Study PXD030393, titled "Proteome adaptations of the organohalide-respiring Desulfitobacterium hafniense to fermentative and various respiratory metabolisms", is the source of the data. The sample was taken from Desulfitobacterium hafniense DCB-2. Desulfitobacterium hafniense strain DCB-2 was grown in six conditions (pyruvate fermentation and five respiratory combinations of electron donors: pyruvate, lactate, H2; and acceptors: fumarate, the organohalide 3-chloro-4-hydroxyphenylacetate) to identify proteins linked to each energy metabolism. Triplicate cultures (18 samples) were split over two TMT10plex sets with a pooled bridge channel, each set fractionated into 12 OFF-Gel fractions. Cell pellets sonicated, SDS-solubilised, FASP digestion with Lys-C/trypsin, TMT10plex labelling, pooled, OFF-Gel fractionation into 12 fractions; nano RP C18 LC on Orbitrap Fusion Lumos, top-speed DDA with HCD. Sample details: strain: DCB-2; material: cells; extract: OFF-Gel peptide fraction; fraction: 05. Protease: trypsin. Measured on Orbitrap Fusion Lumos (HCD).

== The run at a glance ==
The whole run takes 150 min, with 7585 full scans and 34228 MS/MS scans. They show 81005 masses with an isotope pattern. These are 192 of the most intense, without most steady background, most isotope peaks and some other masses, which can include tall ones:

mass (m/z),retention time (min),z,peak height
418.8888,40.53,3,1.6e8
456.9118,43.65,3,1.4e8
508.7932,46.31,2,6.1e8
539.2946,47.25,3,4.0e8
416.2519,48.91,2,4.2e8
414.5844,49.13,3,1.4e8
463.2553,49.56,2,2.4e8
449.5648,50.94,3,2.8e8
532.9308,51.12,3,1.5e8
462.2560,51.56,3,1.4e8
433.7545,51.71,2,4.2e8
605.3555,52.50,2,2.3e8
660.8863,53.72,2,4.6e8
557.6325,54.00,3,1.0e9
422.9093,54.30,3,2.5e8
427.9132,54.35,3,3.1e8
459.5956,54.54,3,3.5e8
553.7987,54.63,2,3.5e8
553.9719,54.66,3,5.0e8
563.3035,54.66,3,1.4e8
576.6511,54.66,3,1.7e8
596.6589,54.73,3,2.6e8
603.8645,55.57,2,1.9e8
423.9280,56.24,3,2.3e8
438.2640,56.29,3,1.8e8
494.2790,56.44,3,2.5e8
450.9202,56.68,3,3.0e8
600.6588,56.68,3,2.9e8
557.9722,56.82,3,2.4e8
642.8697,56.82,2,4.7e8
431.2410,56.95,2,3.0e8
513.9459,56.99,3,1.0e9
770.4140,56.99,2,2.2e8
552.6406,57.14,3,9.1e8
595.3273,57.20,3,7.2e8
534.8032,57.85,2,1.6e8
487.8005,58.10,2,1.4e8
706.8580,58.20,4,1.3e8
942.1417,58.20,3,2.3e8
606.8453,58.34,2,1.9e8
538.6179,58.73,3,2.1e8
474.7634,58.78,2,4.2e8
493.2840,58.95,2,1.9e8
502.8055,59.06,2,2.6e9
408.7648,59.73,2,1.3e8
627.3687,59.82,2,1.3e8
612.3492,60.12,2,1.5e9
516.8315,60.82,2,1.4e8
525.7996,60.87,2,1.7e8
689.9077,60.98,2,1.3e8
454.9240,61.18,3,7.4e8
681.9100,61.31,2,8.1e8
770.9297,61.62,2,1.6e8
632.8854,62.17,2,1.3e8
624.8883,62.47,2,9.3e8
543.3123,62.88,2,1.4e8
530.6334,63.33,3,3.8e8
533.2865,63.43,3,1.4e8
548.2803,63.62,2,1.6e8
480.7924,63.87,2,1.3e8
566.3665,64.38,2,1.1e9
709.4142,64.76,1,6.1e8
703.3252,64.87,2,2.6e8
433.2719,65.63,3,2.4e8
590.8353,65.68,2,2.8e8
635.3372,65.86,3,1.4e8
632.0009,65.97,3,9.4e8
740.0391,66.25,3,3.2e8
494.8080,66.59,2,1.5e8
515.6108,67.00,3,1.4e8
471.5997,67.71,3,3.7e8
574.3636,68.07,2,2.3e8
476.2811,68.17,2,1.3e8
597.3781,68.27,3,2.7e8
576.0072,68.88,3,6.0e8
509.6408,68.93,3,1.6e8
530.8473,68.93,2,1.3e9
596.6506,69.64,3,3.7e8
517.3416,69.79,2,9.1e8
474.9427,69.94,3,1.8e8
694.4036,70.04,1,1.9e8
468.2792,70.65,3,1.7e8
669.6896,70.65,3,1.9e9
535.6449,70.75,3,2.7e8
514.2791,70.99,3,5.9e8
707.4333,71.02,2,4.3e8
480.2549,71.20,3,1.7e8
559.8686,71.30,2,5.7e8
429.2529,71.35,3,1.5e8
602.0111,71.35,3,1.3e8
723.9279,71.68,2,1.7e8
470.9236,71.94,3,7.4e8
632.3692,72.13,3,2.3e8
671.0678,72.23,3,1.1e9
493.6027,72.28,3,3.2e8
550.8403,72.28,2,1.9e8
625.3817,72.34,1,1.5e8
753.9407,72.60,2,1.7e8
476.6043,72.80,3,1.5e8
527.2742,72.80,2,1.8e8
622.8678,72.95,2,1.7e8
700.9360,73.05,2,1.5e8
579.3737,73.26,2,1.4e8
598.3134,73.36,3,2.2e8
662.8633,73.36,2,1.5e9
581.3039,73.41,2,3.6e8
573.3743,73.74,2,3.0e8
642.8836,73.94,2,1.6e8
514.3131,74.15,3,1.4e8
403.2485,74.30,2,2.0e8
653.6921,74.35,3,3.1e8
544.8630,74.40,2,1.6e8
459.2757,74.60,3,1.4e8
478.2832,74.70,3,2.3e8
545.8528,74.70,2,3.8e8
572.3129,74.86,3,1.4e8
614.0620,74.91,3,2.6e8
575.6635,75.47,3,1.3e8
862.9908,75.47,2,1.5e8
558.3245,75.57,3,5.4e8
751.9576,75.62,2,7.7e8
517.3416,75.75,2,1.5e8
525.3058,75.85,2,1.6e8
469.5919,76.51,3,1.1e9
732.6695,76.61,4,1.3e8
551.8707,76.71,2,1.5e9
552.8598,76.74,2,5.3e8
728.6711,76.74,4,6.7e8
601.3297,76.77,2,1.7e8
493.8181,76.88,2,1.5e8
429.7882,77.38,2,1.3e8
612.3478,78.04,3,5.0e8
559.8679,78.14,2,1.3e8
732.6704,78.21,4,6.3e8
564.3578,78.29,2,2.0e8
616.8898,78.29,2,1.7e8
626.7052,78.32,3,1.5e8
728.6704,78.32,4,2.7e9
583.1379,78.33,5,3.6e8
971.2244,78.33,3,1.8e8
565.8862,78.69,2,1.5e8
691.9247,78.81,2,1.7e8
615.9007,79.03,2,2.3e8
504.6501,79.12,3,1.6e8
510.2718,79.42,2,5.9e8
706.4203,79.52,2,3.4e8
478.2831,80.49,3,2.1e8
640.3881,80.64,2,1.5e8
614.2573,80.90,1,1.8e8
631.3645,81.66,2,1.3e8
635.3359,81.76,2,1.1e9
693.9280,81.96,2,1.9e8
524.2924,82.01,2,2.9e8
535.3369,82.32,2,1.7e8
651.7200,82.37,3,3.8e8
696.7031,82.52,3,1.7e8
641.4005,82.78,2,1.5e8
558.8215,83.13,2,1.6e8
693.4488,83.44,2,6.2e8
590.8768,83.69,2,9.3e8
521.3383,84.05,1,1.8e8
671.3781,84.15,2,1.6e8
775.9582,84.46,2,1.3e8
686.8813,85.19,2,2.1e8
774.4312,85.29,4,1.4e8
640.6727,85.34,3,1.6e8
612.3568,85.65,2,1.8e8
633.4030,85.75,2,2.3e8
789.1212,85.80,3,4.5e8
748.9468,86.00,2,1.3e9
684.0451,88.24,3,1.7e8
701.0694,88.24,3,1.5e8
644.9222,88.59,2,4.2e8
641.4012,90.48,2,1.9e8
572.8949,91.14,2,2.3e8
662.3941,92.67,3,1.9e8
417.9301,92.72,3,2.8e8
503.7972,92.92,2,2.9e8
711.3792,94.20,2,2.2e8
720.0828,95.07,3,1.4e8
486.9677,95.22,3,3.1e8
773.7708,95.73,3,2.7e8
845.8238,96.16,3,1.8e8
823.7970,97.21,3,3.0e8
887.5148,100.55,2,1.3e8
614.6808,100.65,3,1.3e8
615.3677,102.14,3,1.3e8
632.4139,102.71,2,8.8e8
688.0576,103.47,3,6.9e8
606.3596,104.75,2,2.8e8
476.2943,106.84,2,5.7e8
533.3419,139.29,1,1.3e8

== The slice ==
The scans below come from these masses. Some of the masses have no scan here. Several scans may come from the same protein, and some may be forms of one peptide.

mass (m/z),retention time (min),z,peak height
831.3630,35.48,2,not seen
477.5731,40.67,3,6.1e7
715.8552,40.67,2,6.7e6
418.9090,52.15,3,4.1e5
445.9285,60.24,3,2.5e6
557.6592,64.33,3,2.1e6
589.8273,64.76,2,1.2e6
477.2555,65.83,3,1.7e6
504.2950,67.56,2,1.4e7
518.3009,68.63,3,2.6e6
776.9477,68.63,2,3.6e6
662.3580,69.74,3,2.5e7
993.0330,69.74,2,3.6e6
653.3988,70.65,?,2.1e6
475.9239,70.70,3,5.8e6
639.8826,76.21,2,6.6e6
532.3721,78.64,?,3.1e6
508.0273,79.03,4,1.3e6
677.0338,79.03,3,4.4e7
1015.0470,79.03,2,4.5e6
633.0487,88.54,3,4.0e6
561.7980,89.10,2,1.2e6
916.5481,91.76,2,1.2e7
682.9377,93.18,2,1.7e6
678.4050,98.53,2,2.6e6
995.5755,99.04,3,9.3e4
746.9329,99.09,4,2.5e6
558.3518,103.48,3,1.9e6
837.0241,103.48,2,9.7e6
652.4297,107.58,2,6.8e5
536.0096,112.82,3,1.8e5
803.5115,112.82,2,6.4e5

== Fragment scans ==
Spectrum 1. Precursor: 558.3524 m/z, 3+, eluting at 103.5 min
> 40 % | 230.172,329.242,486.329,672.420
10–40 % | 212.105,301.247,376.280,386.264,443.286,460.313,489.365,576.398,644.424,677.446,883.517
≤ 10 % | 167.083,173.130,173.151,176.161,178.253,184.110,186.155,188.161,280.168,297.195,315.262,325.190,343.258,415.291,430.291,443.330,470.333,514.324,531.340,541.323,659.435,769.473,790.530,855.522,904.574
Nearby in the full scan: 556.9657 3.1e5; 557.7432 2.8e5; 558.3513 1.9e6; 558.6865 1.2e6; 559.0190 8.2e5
Peak annotations:
mz,ion
376.280,y(1)
489.365,y(2)
576.398,y(3)
677.446,y(4)
790.530,y(5)
904.574,y(6)
343.258,b(1)
430.291,b(2)
672.420,b(4)
769.473,b(5)
883.517,b(6)
659.435,y(4)-18
541.323,b(3)-18
315.262,a(1)
531.340,a(3)
644.424,a(4)
855.522,a(6)
325.190,internal-IPN
230.172,intact tag
Likeliest peptide: (tmt)-LSEIPNITSIK(tmt)
Match probability: 0.99
Could also be: none

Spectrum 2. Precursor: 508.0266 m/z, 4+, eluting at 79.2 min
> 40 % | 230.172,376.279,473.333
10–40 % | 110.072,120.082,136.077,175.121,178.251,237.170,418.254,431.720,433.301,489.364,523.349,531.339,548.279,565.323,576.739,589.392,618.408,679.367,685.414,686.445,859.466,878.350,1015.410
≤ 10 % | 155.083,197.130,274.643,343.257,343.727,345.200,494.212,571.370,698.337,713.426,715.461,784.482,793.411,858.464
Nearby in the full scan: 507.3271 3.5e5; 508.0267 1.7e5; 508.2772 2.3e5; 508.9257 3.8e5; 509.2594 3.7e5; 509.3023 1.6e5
Peak annotations:
mz,ion
376.279,y(1)
473.333,y(2)
237.170,y(2)(2+)
418.254,b(2)
565.323,b(3)
679.367,b(4)
793.411,b(5)
784.482,y(5)-18
120.082,F immonium
230.172,intact tag
Likeliest peptide: (tmt)-STFNNSM(ox)VTITDPK(tmt)
Match probability: 0.99
Could also be: none

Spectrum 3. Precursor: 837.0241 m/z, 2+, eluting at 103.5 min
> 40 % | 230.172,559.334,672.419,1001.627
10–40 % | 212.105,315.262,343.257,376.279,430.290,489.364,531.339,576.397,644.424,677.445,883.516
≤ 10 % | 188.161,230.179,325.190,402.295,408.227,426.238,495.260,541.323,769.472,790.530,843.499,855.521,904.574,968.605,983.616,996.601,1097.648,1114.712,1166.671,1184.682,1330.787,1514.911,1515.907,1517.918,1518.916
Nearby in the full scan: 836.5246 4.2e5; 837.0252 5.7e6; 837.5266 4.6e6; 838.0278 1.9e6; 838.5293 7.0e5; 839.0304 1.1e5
The same neutral mass as scan 1, in a different charge state and at about the same time. The peaks in common include scan 1's b(5), b(6), y(1), y(2), y(3), y(4), y(5) and y(6).
Peak annotations:
mz,ion
376.279,y(1)
489.364,y(2)
576.397,y(3)
677.445,y(4)
790.530,y(5)
904.574,y(6)
1001.627,y(7)
1114.712,y(8)
1330.787,y(10)
343.257,b(1)
430.290,b(2)
559.334,b(3)
672.419,b(4)
769.472,b(5)
883.516,b(6)
996.601,b(7)
1097.648,b(8)
1184.682,b(9)
983.616,y(7)-18
541.323,b(3)-18
1166.671,b(9)-18
315.262,a(1)
402.295,a(2)
531.339,a(3)
644.424,a(4)
855.521,a(6)
968.605,a(7)
212.105,internal-PN
325.190,internal-IPN
426.238,internal-PNIT
230.172,intact tag
Likeliest peptide: (tmt)-LSEIPNITSIK(tmt)
Match probability: 0.99
Could also be: none

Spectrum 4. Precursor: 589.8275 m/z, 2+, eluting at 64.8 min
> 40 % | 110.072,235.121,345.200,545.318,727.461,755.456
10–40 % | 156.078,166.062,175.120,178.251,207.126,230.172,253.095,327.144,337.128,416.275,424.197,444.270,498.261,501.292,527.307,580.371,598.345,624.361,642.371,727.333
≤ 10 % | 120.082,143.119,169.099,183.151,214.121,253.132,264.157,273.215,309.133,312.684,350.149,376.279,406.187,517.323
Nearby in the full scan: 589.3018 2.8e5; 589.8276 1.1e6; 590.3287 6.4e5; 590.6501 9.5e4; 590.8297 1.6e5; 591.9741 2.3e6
Peak annotations:
mz,ion
327.144,y(3)
424.197,y(4)
345.200,b(1)
444.270,b(2)
545.318,b(3)
642.371,b(4)
755.456,b(5)
309.133,y(3)-18
406.187,y(4)-18
527.307,b(3)-18
624.361,b(4)-18
416.275,a(2)
517.323,a(3)
727.461,a(5)
207.126,internal-PH-28
235.121,internal-PH
110.072,H immonium
230.172,intact tag
Likeliest peptide: (tmt)-DVTPIPHNG
Match probability: 0.99
Could also be: none

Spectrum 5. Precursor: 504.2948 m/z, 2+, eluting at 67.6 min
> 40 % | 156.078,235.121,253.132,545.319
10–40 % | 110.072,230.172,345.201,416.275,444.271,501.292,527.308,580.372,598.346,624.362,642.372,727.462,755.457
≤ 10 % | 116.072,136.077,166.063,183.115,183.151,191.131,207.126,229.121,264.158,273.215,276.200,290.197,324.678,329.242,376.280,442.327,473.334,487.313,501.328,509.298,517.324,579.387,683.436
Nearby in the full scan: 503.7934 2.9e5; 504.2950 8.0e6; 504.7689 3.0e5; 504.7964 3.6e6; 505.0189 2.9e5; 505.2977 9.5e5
Relative to scan 4, this peptide measures about 171.07 Da lighter. Recurring here: that scan's b(1), b(2), b(3), b(4) and b(5). Shifted by that mass: scan 4's y(3) to 156.078 (y(1) here), y(4) to 253.132 (y(2) here).
Peak annotations:
mz,ion
156.078,y(1)
253.132,y(2)
345.201,b(1)
444.271,b(2)
545.319,b(3)
642.372,b(4)
755.457,b(5)
235.121,y(2)-18
527.308,b(3)-18
624.362,b(4)-18
416.275,a(2)
517.324,a(3)
727.462,a(5)
110.072,H immonium
230.172,intact tag
Likeliest peptide: (tmt)-DVTPIPH
Match probability: 0.99
Could also be: none

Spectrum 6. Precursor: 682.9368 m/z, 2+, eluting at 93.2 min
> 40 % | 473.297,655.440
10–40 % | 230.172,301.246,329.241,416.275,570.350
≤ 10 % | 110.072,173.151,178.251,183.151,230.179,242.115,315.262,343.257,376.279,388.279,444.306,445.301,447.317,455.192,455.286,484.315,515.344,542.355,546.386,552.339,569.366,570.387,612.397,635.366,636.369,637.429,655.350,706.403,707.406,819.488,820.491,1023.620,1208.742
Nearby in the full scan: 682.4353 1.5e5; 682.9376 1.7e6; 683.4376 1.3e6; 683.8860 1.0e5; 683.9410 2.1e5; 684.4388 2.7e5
Peak annotations:
mz,ion
376.279,y(1)
447.317,y(2)
546.386,y(3)
343.257,b(1)
635.366,b(3)
706.403,b(4)
819.488,b(5)
315.262,a(1)
230.172,intact tag
Likeliest peptide: (tmt)-IYEAIVAK(tmt)
Match probability: 0.90
Could also be: none

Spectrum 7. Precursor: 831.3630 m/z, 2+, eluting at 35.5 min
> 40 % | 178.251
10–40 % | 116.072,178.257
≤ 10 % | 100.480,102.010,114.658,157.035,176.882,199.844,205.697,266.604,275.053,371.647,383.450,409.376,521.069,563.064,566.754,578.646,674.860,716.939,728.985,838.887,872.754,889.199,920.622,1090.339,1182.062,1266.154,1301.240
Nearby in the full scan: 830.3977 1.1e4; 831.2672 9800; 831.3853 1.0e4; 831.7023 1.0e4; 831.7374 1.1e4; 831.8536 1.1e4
Peak annotations: nothing assigned
Likeliest peptide: not identified

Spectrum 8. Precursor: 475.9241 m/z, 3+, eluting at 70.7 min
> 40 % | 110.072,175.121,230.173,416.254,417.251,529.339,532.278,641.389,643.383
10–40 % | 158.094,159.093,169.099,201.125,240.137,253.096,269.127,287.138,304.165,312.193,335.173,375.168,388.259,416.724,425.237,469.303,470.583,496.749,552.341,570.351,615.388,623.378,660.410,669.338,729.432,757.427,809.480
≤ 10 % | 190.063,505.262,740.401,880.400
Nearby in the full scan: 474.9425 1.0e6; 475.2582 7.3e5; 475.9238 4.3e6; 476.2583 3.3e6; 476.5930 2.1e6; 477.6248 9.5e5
Peak annotations:
mz,ion
175.121,y(1)
304.165,y(2)
417.251,y(3)
532.278,y(4)
669.338,y(5)
335.173,y(5)(2+)
416.254,b(1)
529.339,b(2)
643.383,b(3)
757.427,b(4)
505.262,b(6)(2+)
158.094,y(1)-17
287.138,y(2)-17
880.400,y(7)-17
740.401,b(4)-17
496.749,b(6)-17(2+)
388.259,a(1)
615.388,a(3)
729.432,a(4)
253.096,internal-HD
110.072,H immonium
159.093,W immonium
230.173,intact tag
Likeliest peptide: (tmt)-WLNNHDLER
Match probability: 0.99
Could also be: none

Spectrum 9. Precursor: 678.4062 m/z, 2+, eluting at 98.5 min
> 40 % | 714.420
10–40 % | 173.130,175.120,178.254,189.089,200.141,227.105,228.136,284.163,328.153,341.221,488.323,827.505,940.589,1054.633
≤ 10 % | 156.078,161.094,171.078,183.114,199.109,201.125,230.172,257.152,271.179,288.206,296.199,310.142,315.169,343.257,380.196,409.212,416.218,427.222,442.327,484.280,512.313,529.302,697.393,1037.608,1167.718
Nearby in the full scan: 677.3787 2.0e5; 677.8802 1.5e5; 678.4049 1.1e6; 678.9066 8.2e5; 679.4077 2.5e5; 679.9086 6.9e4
Peak annotations:
mz,ion
175.120,y(1)
288.206,y(2)
488.323,y(4)
714.420,y(6)
827.505,y(7)
940.589,y(8)
1054.633,y(9)
1167.718,y(10)
189.089,b(2)
416.218,b(4)
529.302,b(5)
271.179,y(2)-17
697.393,y(6)-17
1037.608,y(9)-17
171.078,b(2)-18
284.163,b(3)-18
161.094,a(2)
173.130,internal-SI-28
183.114,internal-SI-18
199.109,internal-PE-28
200.141,internal-IN-28
201.125,internal-SI
227.105,internal-PE
228.136,internal-IN
310.142,internal-PET-18
315.169,internal-SIN
328.153,internal-PET
341.221,internal-INL
427.222,internal-PETV
Likeliest peptide: TSINLLPETVLR
Match probability: 0.99
Could also be: none

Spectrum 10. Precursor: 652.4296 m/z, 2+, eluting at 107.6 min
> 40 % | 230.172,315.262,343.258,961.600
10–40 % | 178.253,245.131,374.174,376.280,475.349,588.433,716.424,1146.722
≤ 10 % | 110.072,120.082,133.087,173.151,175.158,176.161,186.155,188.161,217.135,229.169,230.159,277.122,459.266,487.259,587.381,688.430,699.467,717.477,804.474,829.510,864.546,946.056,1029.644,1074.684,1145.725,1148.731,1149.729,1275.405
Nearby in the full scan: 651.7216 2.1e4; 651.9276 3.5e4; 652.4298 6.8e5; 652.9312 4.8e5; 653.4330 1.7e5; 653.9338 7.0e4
Peak annotations:
mz,ion
376.280,y(1)
475.349,y(2)
588.433,y(3)
717.477,y(4)
864.546,y(5)
961.600,y(6)
343.258,b(1)
587.381,b(3)
716.424,b(4)
829.510,b(5)
699.467,y(4)-18
315.262,a(1)
688.430,a(4)
217.135,internal-PF-28
245.131,internal-PF
277.122,internal-FE
374.174,internal-PFE
487.259,internal-PFEI
120.082,F immonium
230.172,intact tag
Likeliest peptide: (tmt)-LPFEIVK(tmt)
Match probability: 0.99
Could also be: none

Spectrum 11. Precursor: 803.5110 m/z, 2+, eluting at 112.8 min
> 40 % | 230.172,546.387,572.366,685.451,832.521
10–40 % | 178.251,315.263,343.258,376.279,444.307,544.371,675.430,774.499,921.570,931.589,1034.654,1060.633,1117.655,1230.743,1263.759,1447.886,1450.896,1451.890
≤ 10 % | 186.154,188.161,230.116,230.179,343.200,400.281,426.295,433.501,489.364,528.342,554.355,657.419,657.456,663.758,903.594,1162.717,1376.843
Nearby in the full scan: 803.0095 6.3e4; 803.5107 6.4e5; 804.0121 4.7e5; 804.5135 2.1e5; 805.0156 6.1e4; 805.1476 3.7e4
Peak annotations:
mz,ion
376.279,y(1)
489.364,y(2)
546.387,y(3)
675.430,y(4)
774.499,y(5)
921.570,y(6)
1034.654,y(7)
1162.717,y(8)
1263.759,y(9)
343.258,b(1)
444.307,b(2)
572.366,b(3)
685.451,b(4)
832.521,b(5)
931.589,b(6)
1060.633,b(7)
1117.655,b(8)
1230.743,b(9)
657.419,y(4)-18
426.295,b(2)-18
554.355,b(3)-18
315.263,a(1)
544.371,a(3)
657.456,a(4)
903.594,a(6)
230.116,internal-TQ
343.200,internal-TQL
230.172,intact tag
Likeliest peptide: (tmt)-LTQLFVEGIK(tmt)
Match probability: 0.99
Could also be: none

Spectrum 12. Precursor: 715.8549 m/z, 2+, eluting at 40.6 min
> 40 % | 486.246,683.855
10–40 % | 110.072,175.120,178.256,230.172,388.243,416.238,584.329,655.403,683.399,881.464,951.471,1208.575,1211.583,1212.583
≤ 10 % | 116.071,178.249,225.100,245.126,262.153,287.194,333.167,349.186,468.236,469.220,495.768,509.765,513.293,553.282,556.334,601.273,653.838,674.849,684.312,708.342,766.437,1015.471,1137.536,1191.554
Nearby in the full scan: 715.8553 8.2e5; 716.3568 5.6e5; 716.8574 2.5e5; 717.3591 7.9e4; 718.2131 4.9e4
Peak annotations:
mz,ion
175.120,y(1)
262.153,y(2)
349.186,y(3)
486.246,y(4)
601.273,y(5)
1015.471,y(9)
287.194,b(1)
416.238,b(2)
513.293,b(3)
584.329,b(4)
683.399,b(5)
245.126,y(2)-17
468.236,y(4)-18
469.220,y(4)-17
684.312,y(6)-64
951.471,y(9)-64
766.437,b(6)-64
881.464,b(7)-64
388.243,a(2)
556.334,a(4)
655.403,a(5)
683.855,p-64(2+)
110.072,H immonium
230.172,intact tag
Likeliest peptide: (tmt)-GEPAVM(ox)DHSSR
Match probability: 0.99
Could also be: none

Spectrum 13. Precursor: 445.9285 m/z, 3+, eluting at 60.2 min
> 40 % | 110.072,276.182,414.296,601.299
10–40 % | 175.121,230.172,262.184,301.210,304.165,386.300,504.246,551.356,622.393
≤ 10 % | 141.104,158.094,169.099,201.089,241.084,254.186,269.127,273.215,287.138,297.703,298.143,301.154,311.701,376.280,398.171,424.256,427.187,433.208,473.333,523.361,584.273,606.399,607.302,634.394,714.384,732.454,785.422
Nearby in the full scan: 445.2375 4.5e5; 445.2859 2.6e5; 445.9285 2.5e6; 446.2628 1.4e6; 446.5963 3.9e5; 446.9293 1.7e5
Peak annotations:
mz,ion
175.121,y(1)
304.165,y(2)
433.208,y(3)
504.246,y(4)
601.299,y(5)
301.154,y(5)(2+)
714.384,y(6)
785.422,y(7)
301.210,b(1)
414.296,b(2)
551.356,b(3)
276.182,b(3)(2+)
622.393,b(4)
311.701,b(4)(2+)
158.094,y(1)-17
287.138,y(2)-17
584.273,y(5)-17
273.215,a(1)
386.300,a(2)
523.361,a(3)
141.104,internal-PA-28
169.099,internal-PA
201.089,internal-AE
298.143,internal-PAE
427.187,internal-PAEE
110.072,H immonium
230.172,intact tag
Likeliest peptide: (tmt)-AIHALPAEER
Match probability: 0.99
Could also be: none

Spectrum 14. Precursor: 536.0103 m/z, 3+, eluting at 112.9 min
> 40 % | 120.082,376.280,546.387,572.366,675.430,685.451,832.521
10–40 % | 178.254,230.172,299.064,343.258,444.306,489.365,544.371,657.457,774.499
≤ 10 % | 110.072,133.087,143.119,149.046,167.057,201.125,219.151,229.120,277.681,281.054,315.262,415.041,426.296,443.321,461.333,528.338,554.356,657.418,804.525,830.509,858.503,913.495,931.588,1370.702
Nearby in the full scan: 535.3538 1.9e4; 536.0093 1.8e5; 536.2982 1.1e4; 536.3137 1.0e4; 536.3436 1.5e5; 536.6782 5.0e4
The same neutral mass as scan 11, in a different charge state and at about the same time. Shared peaks include that scan's b(4), b(5), b(6), y(1), y(2), y(3), y(4) and y(5).
Peak annotations:
mz,ion
376.280,y(1)
489.365,y(2)
546.387,y(3)
675.430,y(4)
774.499,y(5)
343.258,b(1)
444.306,b(2)
572.366,b(3)
685.451,b(4)
832.521,b(5)
931.588,b(6)
657.418,y(4)-18
426.296,b(2)-18
554.356,b(3)-18
315.262,a(1)
544.371,a(3)
657.457,a(4)
804.525,a(5)
201.125,internal-VE-28
229.120,internal-VE
120.082,F immonium
230.172,intact tag
Likeliest peptide: (tmt)-LTQLFVEGIK(tmt)
Match probability: 0.99
Could also be: none

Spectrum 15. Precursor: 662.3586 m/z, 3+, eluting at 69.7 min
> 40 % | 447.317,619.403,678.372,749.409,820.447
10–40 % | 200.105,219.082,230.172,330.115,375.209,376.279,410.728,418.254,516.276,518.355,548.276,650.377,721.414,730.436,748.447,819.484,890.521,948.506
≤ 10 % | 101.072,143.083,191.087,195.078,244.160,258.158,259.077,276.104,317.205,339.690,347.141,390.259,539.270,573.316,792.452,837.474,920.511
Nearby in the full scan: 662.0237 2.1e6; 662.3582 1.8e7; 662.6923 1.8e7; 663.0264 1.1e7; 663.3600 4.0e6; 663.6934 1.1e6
Peak annotations:
mz,ion
376.279,y(1)
447.317,y(2)
518.355,y(3)
619.403,y(4)
748.447,y(5)
819.484,y(6)
890.521,y(7)
317.205,b(1)
418.254,b(2)
678.372,b(4)
749.409,b(5)
820.447,b(6)
948.506,b(7)
730.436,y(5)-18
390.259,a(2)
650.377,a(4)
721.414,a(5)
792.452,a(6)
920.511,a(7)
143.083,internal-AA
191.087,internal-M(ox)A-28
200.105,internal-AQ
219.082,internal-M(ox)A
276.104,internal-QM(ox)
347.141,internal-AQM(ox)
101.072,Q immonium
230.172,intact tag
Likeliest peptide: (tmt)-STPYAAQM(ox)AAETAAK(tmt)
Match probability: 0.99
Could also be: none

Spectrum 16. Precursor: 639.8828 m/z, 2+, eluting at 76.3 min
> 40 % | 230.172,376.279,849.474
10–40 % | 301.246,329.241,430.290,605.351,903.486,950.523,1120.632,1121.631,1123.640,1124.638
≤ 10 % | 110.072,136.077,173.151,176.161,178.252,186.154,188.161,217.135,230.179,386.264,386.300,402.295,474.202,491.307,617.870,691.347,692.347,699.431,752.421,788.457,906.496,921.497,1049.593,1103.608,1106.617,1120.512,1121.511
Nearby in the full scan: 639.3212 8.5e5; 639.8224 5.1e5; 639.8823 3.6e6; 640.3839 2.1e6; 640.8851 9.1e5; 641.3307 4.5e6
Peak annotations:
mz,ion
376.279,y(1)
491.307,y(2)
605.351,y(3)
752.421,y(4)
849.474,y(5)
950.523,y(6)
329.241,b(1)
430.290,b(2)
788.457,b(5)
903.486,b(6)
301.246,a(1)
402.295,a(2)
474.202,internal-PFND
230.172,intact tag
Likeliest peptide: (tmt)-VTPFNDK(tmt)
Match probability: 0.99
Could also be: none

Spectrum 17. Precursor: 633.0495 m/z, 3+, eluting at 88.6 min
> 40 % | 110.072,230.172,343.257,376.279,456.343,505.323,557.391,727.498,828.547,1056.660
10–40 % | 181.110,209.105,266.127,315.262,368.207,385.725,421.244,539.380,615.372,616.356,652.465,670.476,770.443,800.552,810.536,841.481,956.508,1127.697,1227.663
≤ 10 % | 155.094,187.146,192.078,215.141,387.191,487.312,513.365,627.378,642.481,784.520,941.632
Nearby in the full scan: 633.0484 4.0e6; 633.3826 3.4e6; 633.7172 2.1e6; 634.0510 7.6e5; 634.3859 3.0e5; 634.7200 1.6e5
Peak annotations:
mz,ion
376.279,y(1)
505.323,y(2)
770.443,y(4)
385.725,y(4)(2+)
841.481,y(5)
421.244,y(5)(2+)
956.508,y(6)
1227.663,y(9)
343.257,b(1)
456.343,b(2)
557.391,b(3)
670.476,b(4)
727.498,b(5)
828.547,b(6)
941.632,b(7)
1056.660,b(8)
1127.697,b(9)
487.312,y(2)-18
615.372,y(3)-18
616.356,y(3)-17
539.380,b(3)-18
652.465,b(4)-18
810.536,b(6)-18
315.262,a(1)
642.481,a(4)
800.552,a(6)
627.378,p-17(3+)
181.110,internal-AH-28
187.146,internal-LT-28
209.105,internal-AH
215.141,internal-LT
266.127,internal-HQ
387.191,internal-GTID
110.072,H immonium
230.172,intact tag
Likeliest peptide: (tmt)-ILTIGTIDAHQEK(tmt)
Match probability: 0.99
Could also be: none

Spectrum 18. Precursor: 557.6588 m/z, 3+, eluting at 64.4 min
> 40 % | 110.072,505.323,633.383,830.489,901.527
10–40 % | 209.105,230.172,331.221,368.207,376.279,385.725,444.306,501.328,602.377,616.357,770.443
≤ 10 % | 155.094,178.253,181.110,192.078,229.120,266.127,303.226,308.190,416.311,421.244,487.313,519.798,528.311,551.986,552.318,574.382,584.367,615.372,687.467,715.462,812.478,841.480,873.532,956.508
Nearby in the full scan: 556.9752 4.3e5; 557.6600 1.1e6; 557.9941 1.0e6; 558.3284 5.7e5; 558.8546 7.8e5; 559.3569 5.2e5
Against scan 17, the neutral mass is about 226.17 Da lighter. The peaks in common include scan 17's y(1), y(2), y(4), y(4)(2+), y(5), y(5)(2+) and y(6). Moved by the same mass: that scan's b(3) to 331.221 (b(1) here), b(4) to 444.306 (b(2) here), b(5) to 501.328 (b(3) here), b(6) to 602.377 (b(4) here), b(7) to 715.462 (b(5) here).
Peak annotations:
mz,ion
376.279,y(1)
505.323,y(2)
633.383,y(3)
770.443,y(4)
385.725,y(4)(2+)
841.480,y(5)
421.244,y(5)(2+)
956.508,y(6)
331.221,b(1)
444.306,b(2)
501.328,b(3)
602.377,b(4)
715.462,b(5)
830.489,b(6)
901.527,b(7)
519.798,b(8)(2+)
487.313,y(2)-18
615.372,y(3)-18
616.357,y(3)-17
308.190,y(3)-18(2+)
584.367,b(4)-18
812.478,b(6)-18
303.226,a(1)
416.311,a(2)
574.382,a(4)
687.467,a(5)
873.532,a(7)
551.986,p-17(3+)
181.110,internal-AH-28
209.105,internal-AH
229.120,internal-ID
266.127,internal-HQ
110.072,H immonium
230.172,intact tag
552.318,p-17(3+) 13C
Likeliest peptide: (tmt)-TIGTIDAHQEK(tmt)
Match probability: 0.99
Could also be: none

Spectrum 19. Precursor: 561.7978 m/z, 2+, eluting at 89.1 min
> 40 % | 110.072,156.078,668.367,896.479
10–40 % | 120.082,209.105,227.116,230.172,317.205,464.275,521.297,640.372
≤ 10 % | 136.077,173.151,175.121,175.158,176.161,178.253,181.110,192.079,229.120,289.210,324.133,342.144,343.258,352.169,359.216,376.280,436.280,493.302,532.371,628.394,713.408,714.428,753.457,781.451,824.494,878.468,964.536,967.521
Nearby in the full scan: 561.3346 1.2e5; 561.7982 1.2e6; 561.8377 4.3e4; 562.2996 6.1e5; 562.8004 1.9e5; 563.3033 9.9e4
Peak annotations:
mz,ion
156.078,y(1)
227.116,y(2)
342.144,y(3)
317.205,b(1)
464.275,b(2)
521.297,b(3)
668.367,b(4)
781.451,b(5)
896.479,b(6)
967.521,b(7)
209.105,y(2)-18
324.133,y(3)-18
878.468,b(6)-18
289.210,a(1)
436.280,a(2)
493.302,a(3)
640.372,a(4)
753.457,a(5)
229.120,internal-ID
352.169,internal-FGF
110.072,H immonium
120.082,F immonium
230.172,intact tag
Likeliest peptide: (tmt)-SFGFIDAH
Match probability: 0.99
Could also be: none

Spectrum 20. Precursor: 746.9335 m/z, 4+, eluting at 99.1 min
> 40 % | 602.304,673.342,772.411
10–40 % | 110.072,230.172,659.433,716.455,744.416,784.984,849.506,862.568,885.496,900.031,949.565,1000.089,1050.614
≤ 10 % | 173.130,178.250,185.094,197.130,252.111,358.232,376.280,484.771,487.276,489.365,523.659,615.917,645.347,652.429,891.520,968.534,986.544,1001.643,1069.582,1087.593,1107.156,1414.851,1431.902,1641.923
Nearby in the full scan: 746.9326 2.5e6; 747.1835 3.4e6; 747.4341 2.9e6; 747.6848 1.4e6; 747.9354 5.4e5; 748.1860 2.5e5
Peak annotations:
mz,ion
376.280,y(1)
489.365,y(2)
652.429,y(3)
862.568,y(5)
615.917,y(8)(2+)
659.433,y(9)(2+)
1431.902,y(10)
716.455,y(10)(2+)
784.984,y(11)(2+)
523.659,y(11)(3+)
849.506,y(12)(2+)
900.031,y(13)(2+)
949.565,y(14)(2+)
1000.089,y(15)(2+)
1050.614,y(16)(2+)
1107.156,y(17)(2+)
358.232,b(1)
487.276,b(2)
602.304,b(3)
673.342,b(4)
772.411,b(5)
885.496,b(6)
986.544,b(7)
1087.593,b(8)
1001.643,y(6)-17
891.520,y(13)-17(2+)
968.534,b(7)-18
1069.582,b(8)-18
645.347,a(4)
744.416,a(5)
252.111,internal-HN
110.072,H immonium
230.172,intact tag
Likeliest peptide: (tmt)-QEDAVITTVTEHNSVLRPLYLK(tmt)
Match probability: 0.99
Could also be: none

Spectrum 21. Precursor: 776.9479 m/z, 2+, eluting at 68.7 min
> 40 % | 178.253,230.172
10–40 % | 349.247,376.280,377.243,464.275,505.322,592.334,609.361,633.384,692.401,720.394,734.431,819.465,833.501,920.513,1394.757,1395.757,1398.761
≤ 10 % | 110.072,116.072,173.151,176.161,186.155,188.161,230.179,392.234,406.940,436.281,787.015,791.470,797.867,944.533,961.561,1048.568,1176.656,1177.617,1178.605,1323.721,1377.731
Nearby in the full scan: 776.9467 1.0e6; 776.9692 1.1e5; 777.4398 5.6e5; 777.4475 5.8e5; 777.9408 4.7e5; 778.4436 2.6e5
Peak annotations:
mz,ion
376.280,y(1)
505.322,y(2)
633.384,y(3)
734.431,y(4)
833.501,y(5)
961.561,y(6)
1176.656,y(8)
377.243,b(1)
464.275,b(2)
592.334,b(3)
720.394,b(4)
819.465,b(5)
920.513,b(6)
1048.568,b(7)
1177.617,b(8)
944.533,y(6)-17
349.247,a(1)
436.281,a(2)
692.401,a(4)
791.470,a(5)
230.172,intact tag
Likeliest peptide: (tmt)-FSQQVTQEK(tmt)
Match probability: 0.99
Could also be: none

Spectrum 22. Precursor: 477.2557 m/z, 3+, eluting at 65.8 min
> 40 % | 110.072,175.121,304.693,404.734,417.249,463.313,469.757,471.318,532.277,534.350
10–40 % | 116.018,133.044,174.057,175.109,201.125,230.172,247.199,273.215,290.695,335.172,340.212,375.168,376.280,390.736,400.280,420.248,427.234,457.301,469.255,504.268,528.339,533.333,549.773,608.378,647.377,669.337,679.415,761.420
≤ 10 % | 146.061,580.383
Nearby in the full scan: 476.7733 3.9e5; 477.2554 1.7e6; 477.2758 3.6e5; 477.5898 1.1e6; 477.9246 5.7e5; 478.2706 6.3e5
Compared with scan 8, the neutral mass is about 3.99 Da heavier. Shared peaks include that scan's y(1), y(3), y(4), y(5) and y(5)(2+). Moved by the same mass: that scan's b(1) to 420.248, b(2) to 533.333, b(3) to 647.377, b(4) to 761.420.
Peak annotations:
mz,ion
175.121,y(1)
417.249,y(3)
532.277,y(4)
669.337,y(5)
335.172,y(5)(2+)
420.248,b(1)
533.333,b(2)
647.377,b(3)
761.420,b(4)
110.072,H immonium
230.172,intact tag
Likeliest peptide: (tmt)-W(kyn)LNNHDLER
Match probability: 0.90
Could also be: none

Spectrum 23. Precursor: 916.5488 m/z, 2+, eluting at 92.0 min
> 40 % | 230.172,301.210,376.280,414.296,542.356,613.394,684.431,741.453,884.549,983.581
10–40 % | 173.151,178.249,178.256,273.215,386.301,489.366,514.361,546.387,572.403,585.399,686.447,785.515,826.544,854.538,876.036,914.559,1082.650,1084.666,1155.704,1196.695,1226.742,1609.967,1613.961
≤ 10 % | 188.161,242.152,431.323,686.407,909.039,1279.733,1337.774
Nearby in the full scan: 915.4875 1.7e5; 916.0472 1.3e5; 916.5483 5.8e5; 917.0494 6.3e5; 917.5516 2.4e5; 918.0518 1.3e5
Peak annotations:
mz,ion
376.280,y(1)
489.366,y(2)
301.210,b(1)
414.296,b(2)
542.356,b(3)
613.394,b(4)
684.431,b(5)
741.453,b(6)
854.538,b(7)
983.581,b(8)
1082.650,b(9)
1196.695,b(10)
572.403,y(3)-64
686.447,y(4)-64
785.515,y(5)-64
914.559,y(6)-64
1084.666,y(8)-64
1155.704,y(9)-64
1226.742,y(10)-64
1279.733,b(11)-64
273.215,a(1)
386.301,a(2)
514.361,a(3)
585.399,a(4)
826.544,a(7)
884.549,p-64(2+)
242.152,internal-LQ
230.172,intact tag
Likeliest peptide: (tmt)-ALQAAGLEVNM(ox)IK(tmt)
Match probability: 0.99
Could also be: none

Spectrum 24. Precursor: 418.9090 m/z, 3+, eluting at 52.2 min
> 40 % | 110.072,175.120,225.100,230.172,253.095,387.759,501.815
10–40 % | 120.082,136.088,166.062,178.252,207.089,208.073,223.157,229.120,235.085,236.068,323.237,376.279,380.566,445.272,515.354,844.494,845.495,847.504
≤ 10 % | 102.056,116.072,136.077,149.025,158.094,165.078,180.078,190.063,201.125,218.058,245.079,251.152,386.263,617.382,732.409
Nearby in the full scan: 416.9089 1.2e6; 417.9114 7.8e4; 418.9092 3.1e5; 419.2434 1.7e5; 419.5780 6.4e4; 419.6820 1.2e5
Peak annotations:
mz,ion
175.120,y(1)
323.237,y(3)(2+)
387.759,y(4)(2+)
445.272,y(5)(2+)
501.815,y(6)(2+)
380.566,y(7)(3+)
253.095,b(2)
158.094,y(1)-17
515.354,y(2)-17
235.085,b(2)-18
225.100,a(2)
201.125,internal-LD-28
223.157,internal-HL-28
229.120,internal-LD
245.079,internal-DE
251.152,internal-HL
102.056,E immonium
110.072,H immonium
230.172,intact tag
Likeliest peptide: DHLDELK(tmt)R
Match probability: 0.99
Could also be: none

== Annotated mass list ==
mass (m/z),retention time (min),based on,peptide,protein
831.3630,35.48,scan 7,unlabelled,-
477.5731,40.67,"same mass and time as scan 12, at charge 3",(tmt)-GEPAVM(ox)DHSSR,Septum site-determining protein MinD (B8FUT1)
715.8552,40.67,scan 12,(tmt)-GEPAVM(ox)DHSSR,Septum site-determining protein MinD (B8FUT1)
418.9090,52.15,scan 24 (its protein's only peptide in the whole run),DHLDELK(tmt)R,Rifampin ADP-ribosylating transferase (B8FW58) (rests on one peptide)
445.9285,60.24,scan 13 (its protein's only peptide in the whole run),(tmt)-AIHALPAEER,RNA polymerase sigma factor (B8FY87) (rests on one peptide)
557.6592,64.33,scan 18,(tmt)-TIGTIDAHQEK(tmt),Chromosome segregation ATPase-like protein (B8FRF7)
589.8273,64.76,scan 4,(tmt)-DVTPIPHNG,rpsK
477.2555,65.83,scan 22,(tmt)-W(kyn)LNNHDLER,Chromosome segregation ATPase-like protein (B8FRF7)
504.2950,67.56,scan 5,(tmt)-DVTPIPH,rpsK
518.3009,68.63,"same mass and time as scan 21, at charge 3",(tmt)-FSQQVTQEK(tmt),secD
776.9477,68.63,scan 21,(tmt)-FSQQVTQEK(tmt),secD
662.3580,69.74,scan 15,(tmt)-STPYAAQM(ox)AAETAAK(tmt),rpsK
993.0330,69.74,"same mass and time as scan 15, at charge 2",(tmt)-STPYAAQM(ox)AAETAAK(tmt),rpsK
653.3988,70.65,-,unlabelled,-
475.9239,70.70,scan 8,(tmt)-WLNNHDLER,Chromosome segregation ATPase-like protein (B8FRF7)
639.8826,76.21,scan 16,(tmt)-VTPFNDK(tmt),dapA
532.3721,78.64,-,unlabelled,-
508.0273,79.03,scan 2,(tmt)-STFNNSM(ox)VTITDPK(tmt),rpsK
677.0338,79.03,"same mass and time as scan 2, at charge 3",(tmt)-STFNNSM(ox)VTITDPK(tmt),rpsK
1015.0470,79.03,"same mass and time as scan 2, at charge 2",(tmt)-STFNNSM(ox)VTITDPK(tmt),rpsK
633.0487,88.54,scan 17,(tmt)-ILTIGTIDAHQEK(tmt),Chromosome segregation ATPase-like protein (B8FRF7)
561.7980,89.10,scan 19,(tmt)-SFGFIDAH,Chromosome segregation ATPase-like protein (B8FRF7)
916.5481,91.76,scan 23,(tmt)-ALQAAGLEVNM(ox)IK(tmt),rpsK
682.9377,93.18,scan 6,(tmt)-IYEAIVAK(tmt),GntR domain protein (B8FPJ0)
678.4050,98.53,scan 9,TSINLLPETVLR,dapA
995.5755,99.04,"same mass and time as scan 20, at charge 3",(tmt)-QEDAVITTVTEHNSVLRPLYLK(tmt),cysteine desulfurase (B8FSD7)
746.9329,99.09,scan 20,(tmt)-QEDAVITTVTEHNSVLRPLYLK(tmt),cysteine desulfurase (B8FSD7)
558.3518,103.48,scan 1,(tmt)-LSEIPNITSIK(tmt),dapA
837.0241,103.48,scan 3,(tmt)-LSEIPNITSIK(tmt),dapA
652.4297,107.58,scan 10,(tmt)-LPFEIVK(tmt),cysteine desulfurase (B8FSD7)
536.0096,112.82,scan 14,(tmt)-LTQLFVEGIK(tmt),cysteine desulfurase (B8FSD7)
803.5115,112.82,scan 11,(tmt)-LTQLFVEGIK(tmt),cysteine desulfurase (B8FSD7)

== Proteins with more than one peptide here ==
- Scans 1, 3, 9 and 16: 3 peptides of 4-hydroxy-tetrahydrodipicolinate synthase (dapA, B8FQY8). These scans cover residues 11-17 and 140-162 of its 291 residues.
- Scans 2, 4, 5, 15 and 23: 5 peptides of Small ribosomal subunit protein uS11 (rpsK, B8G1Z2). These scans cover residues 25-38, 58-72 and 99-120 of its 129 residues.
- Scans 8, 17, 18, 19 and 22: 4 peptides of Chromosome segregation ATPase-like protein (Dhaf_2035, B8FRF7). These scans cover residues 236-248, 992-999 and 1177-1185 of its 1370 residues.
- Scans 10, 11, 14 and 20: 3 peptides of cysteine desulfurase (Dhaf_3910, B8FSD7). These scans cover residues 85-106, 210-216 and 272-281 of its 376 residues.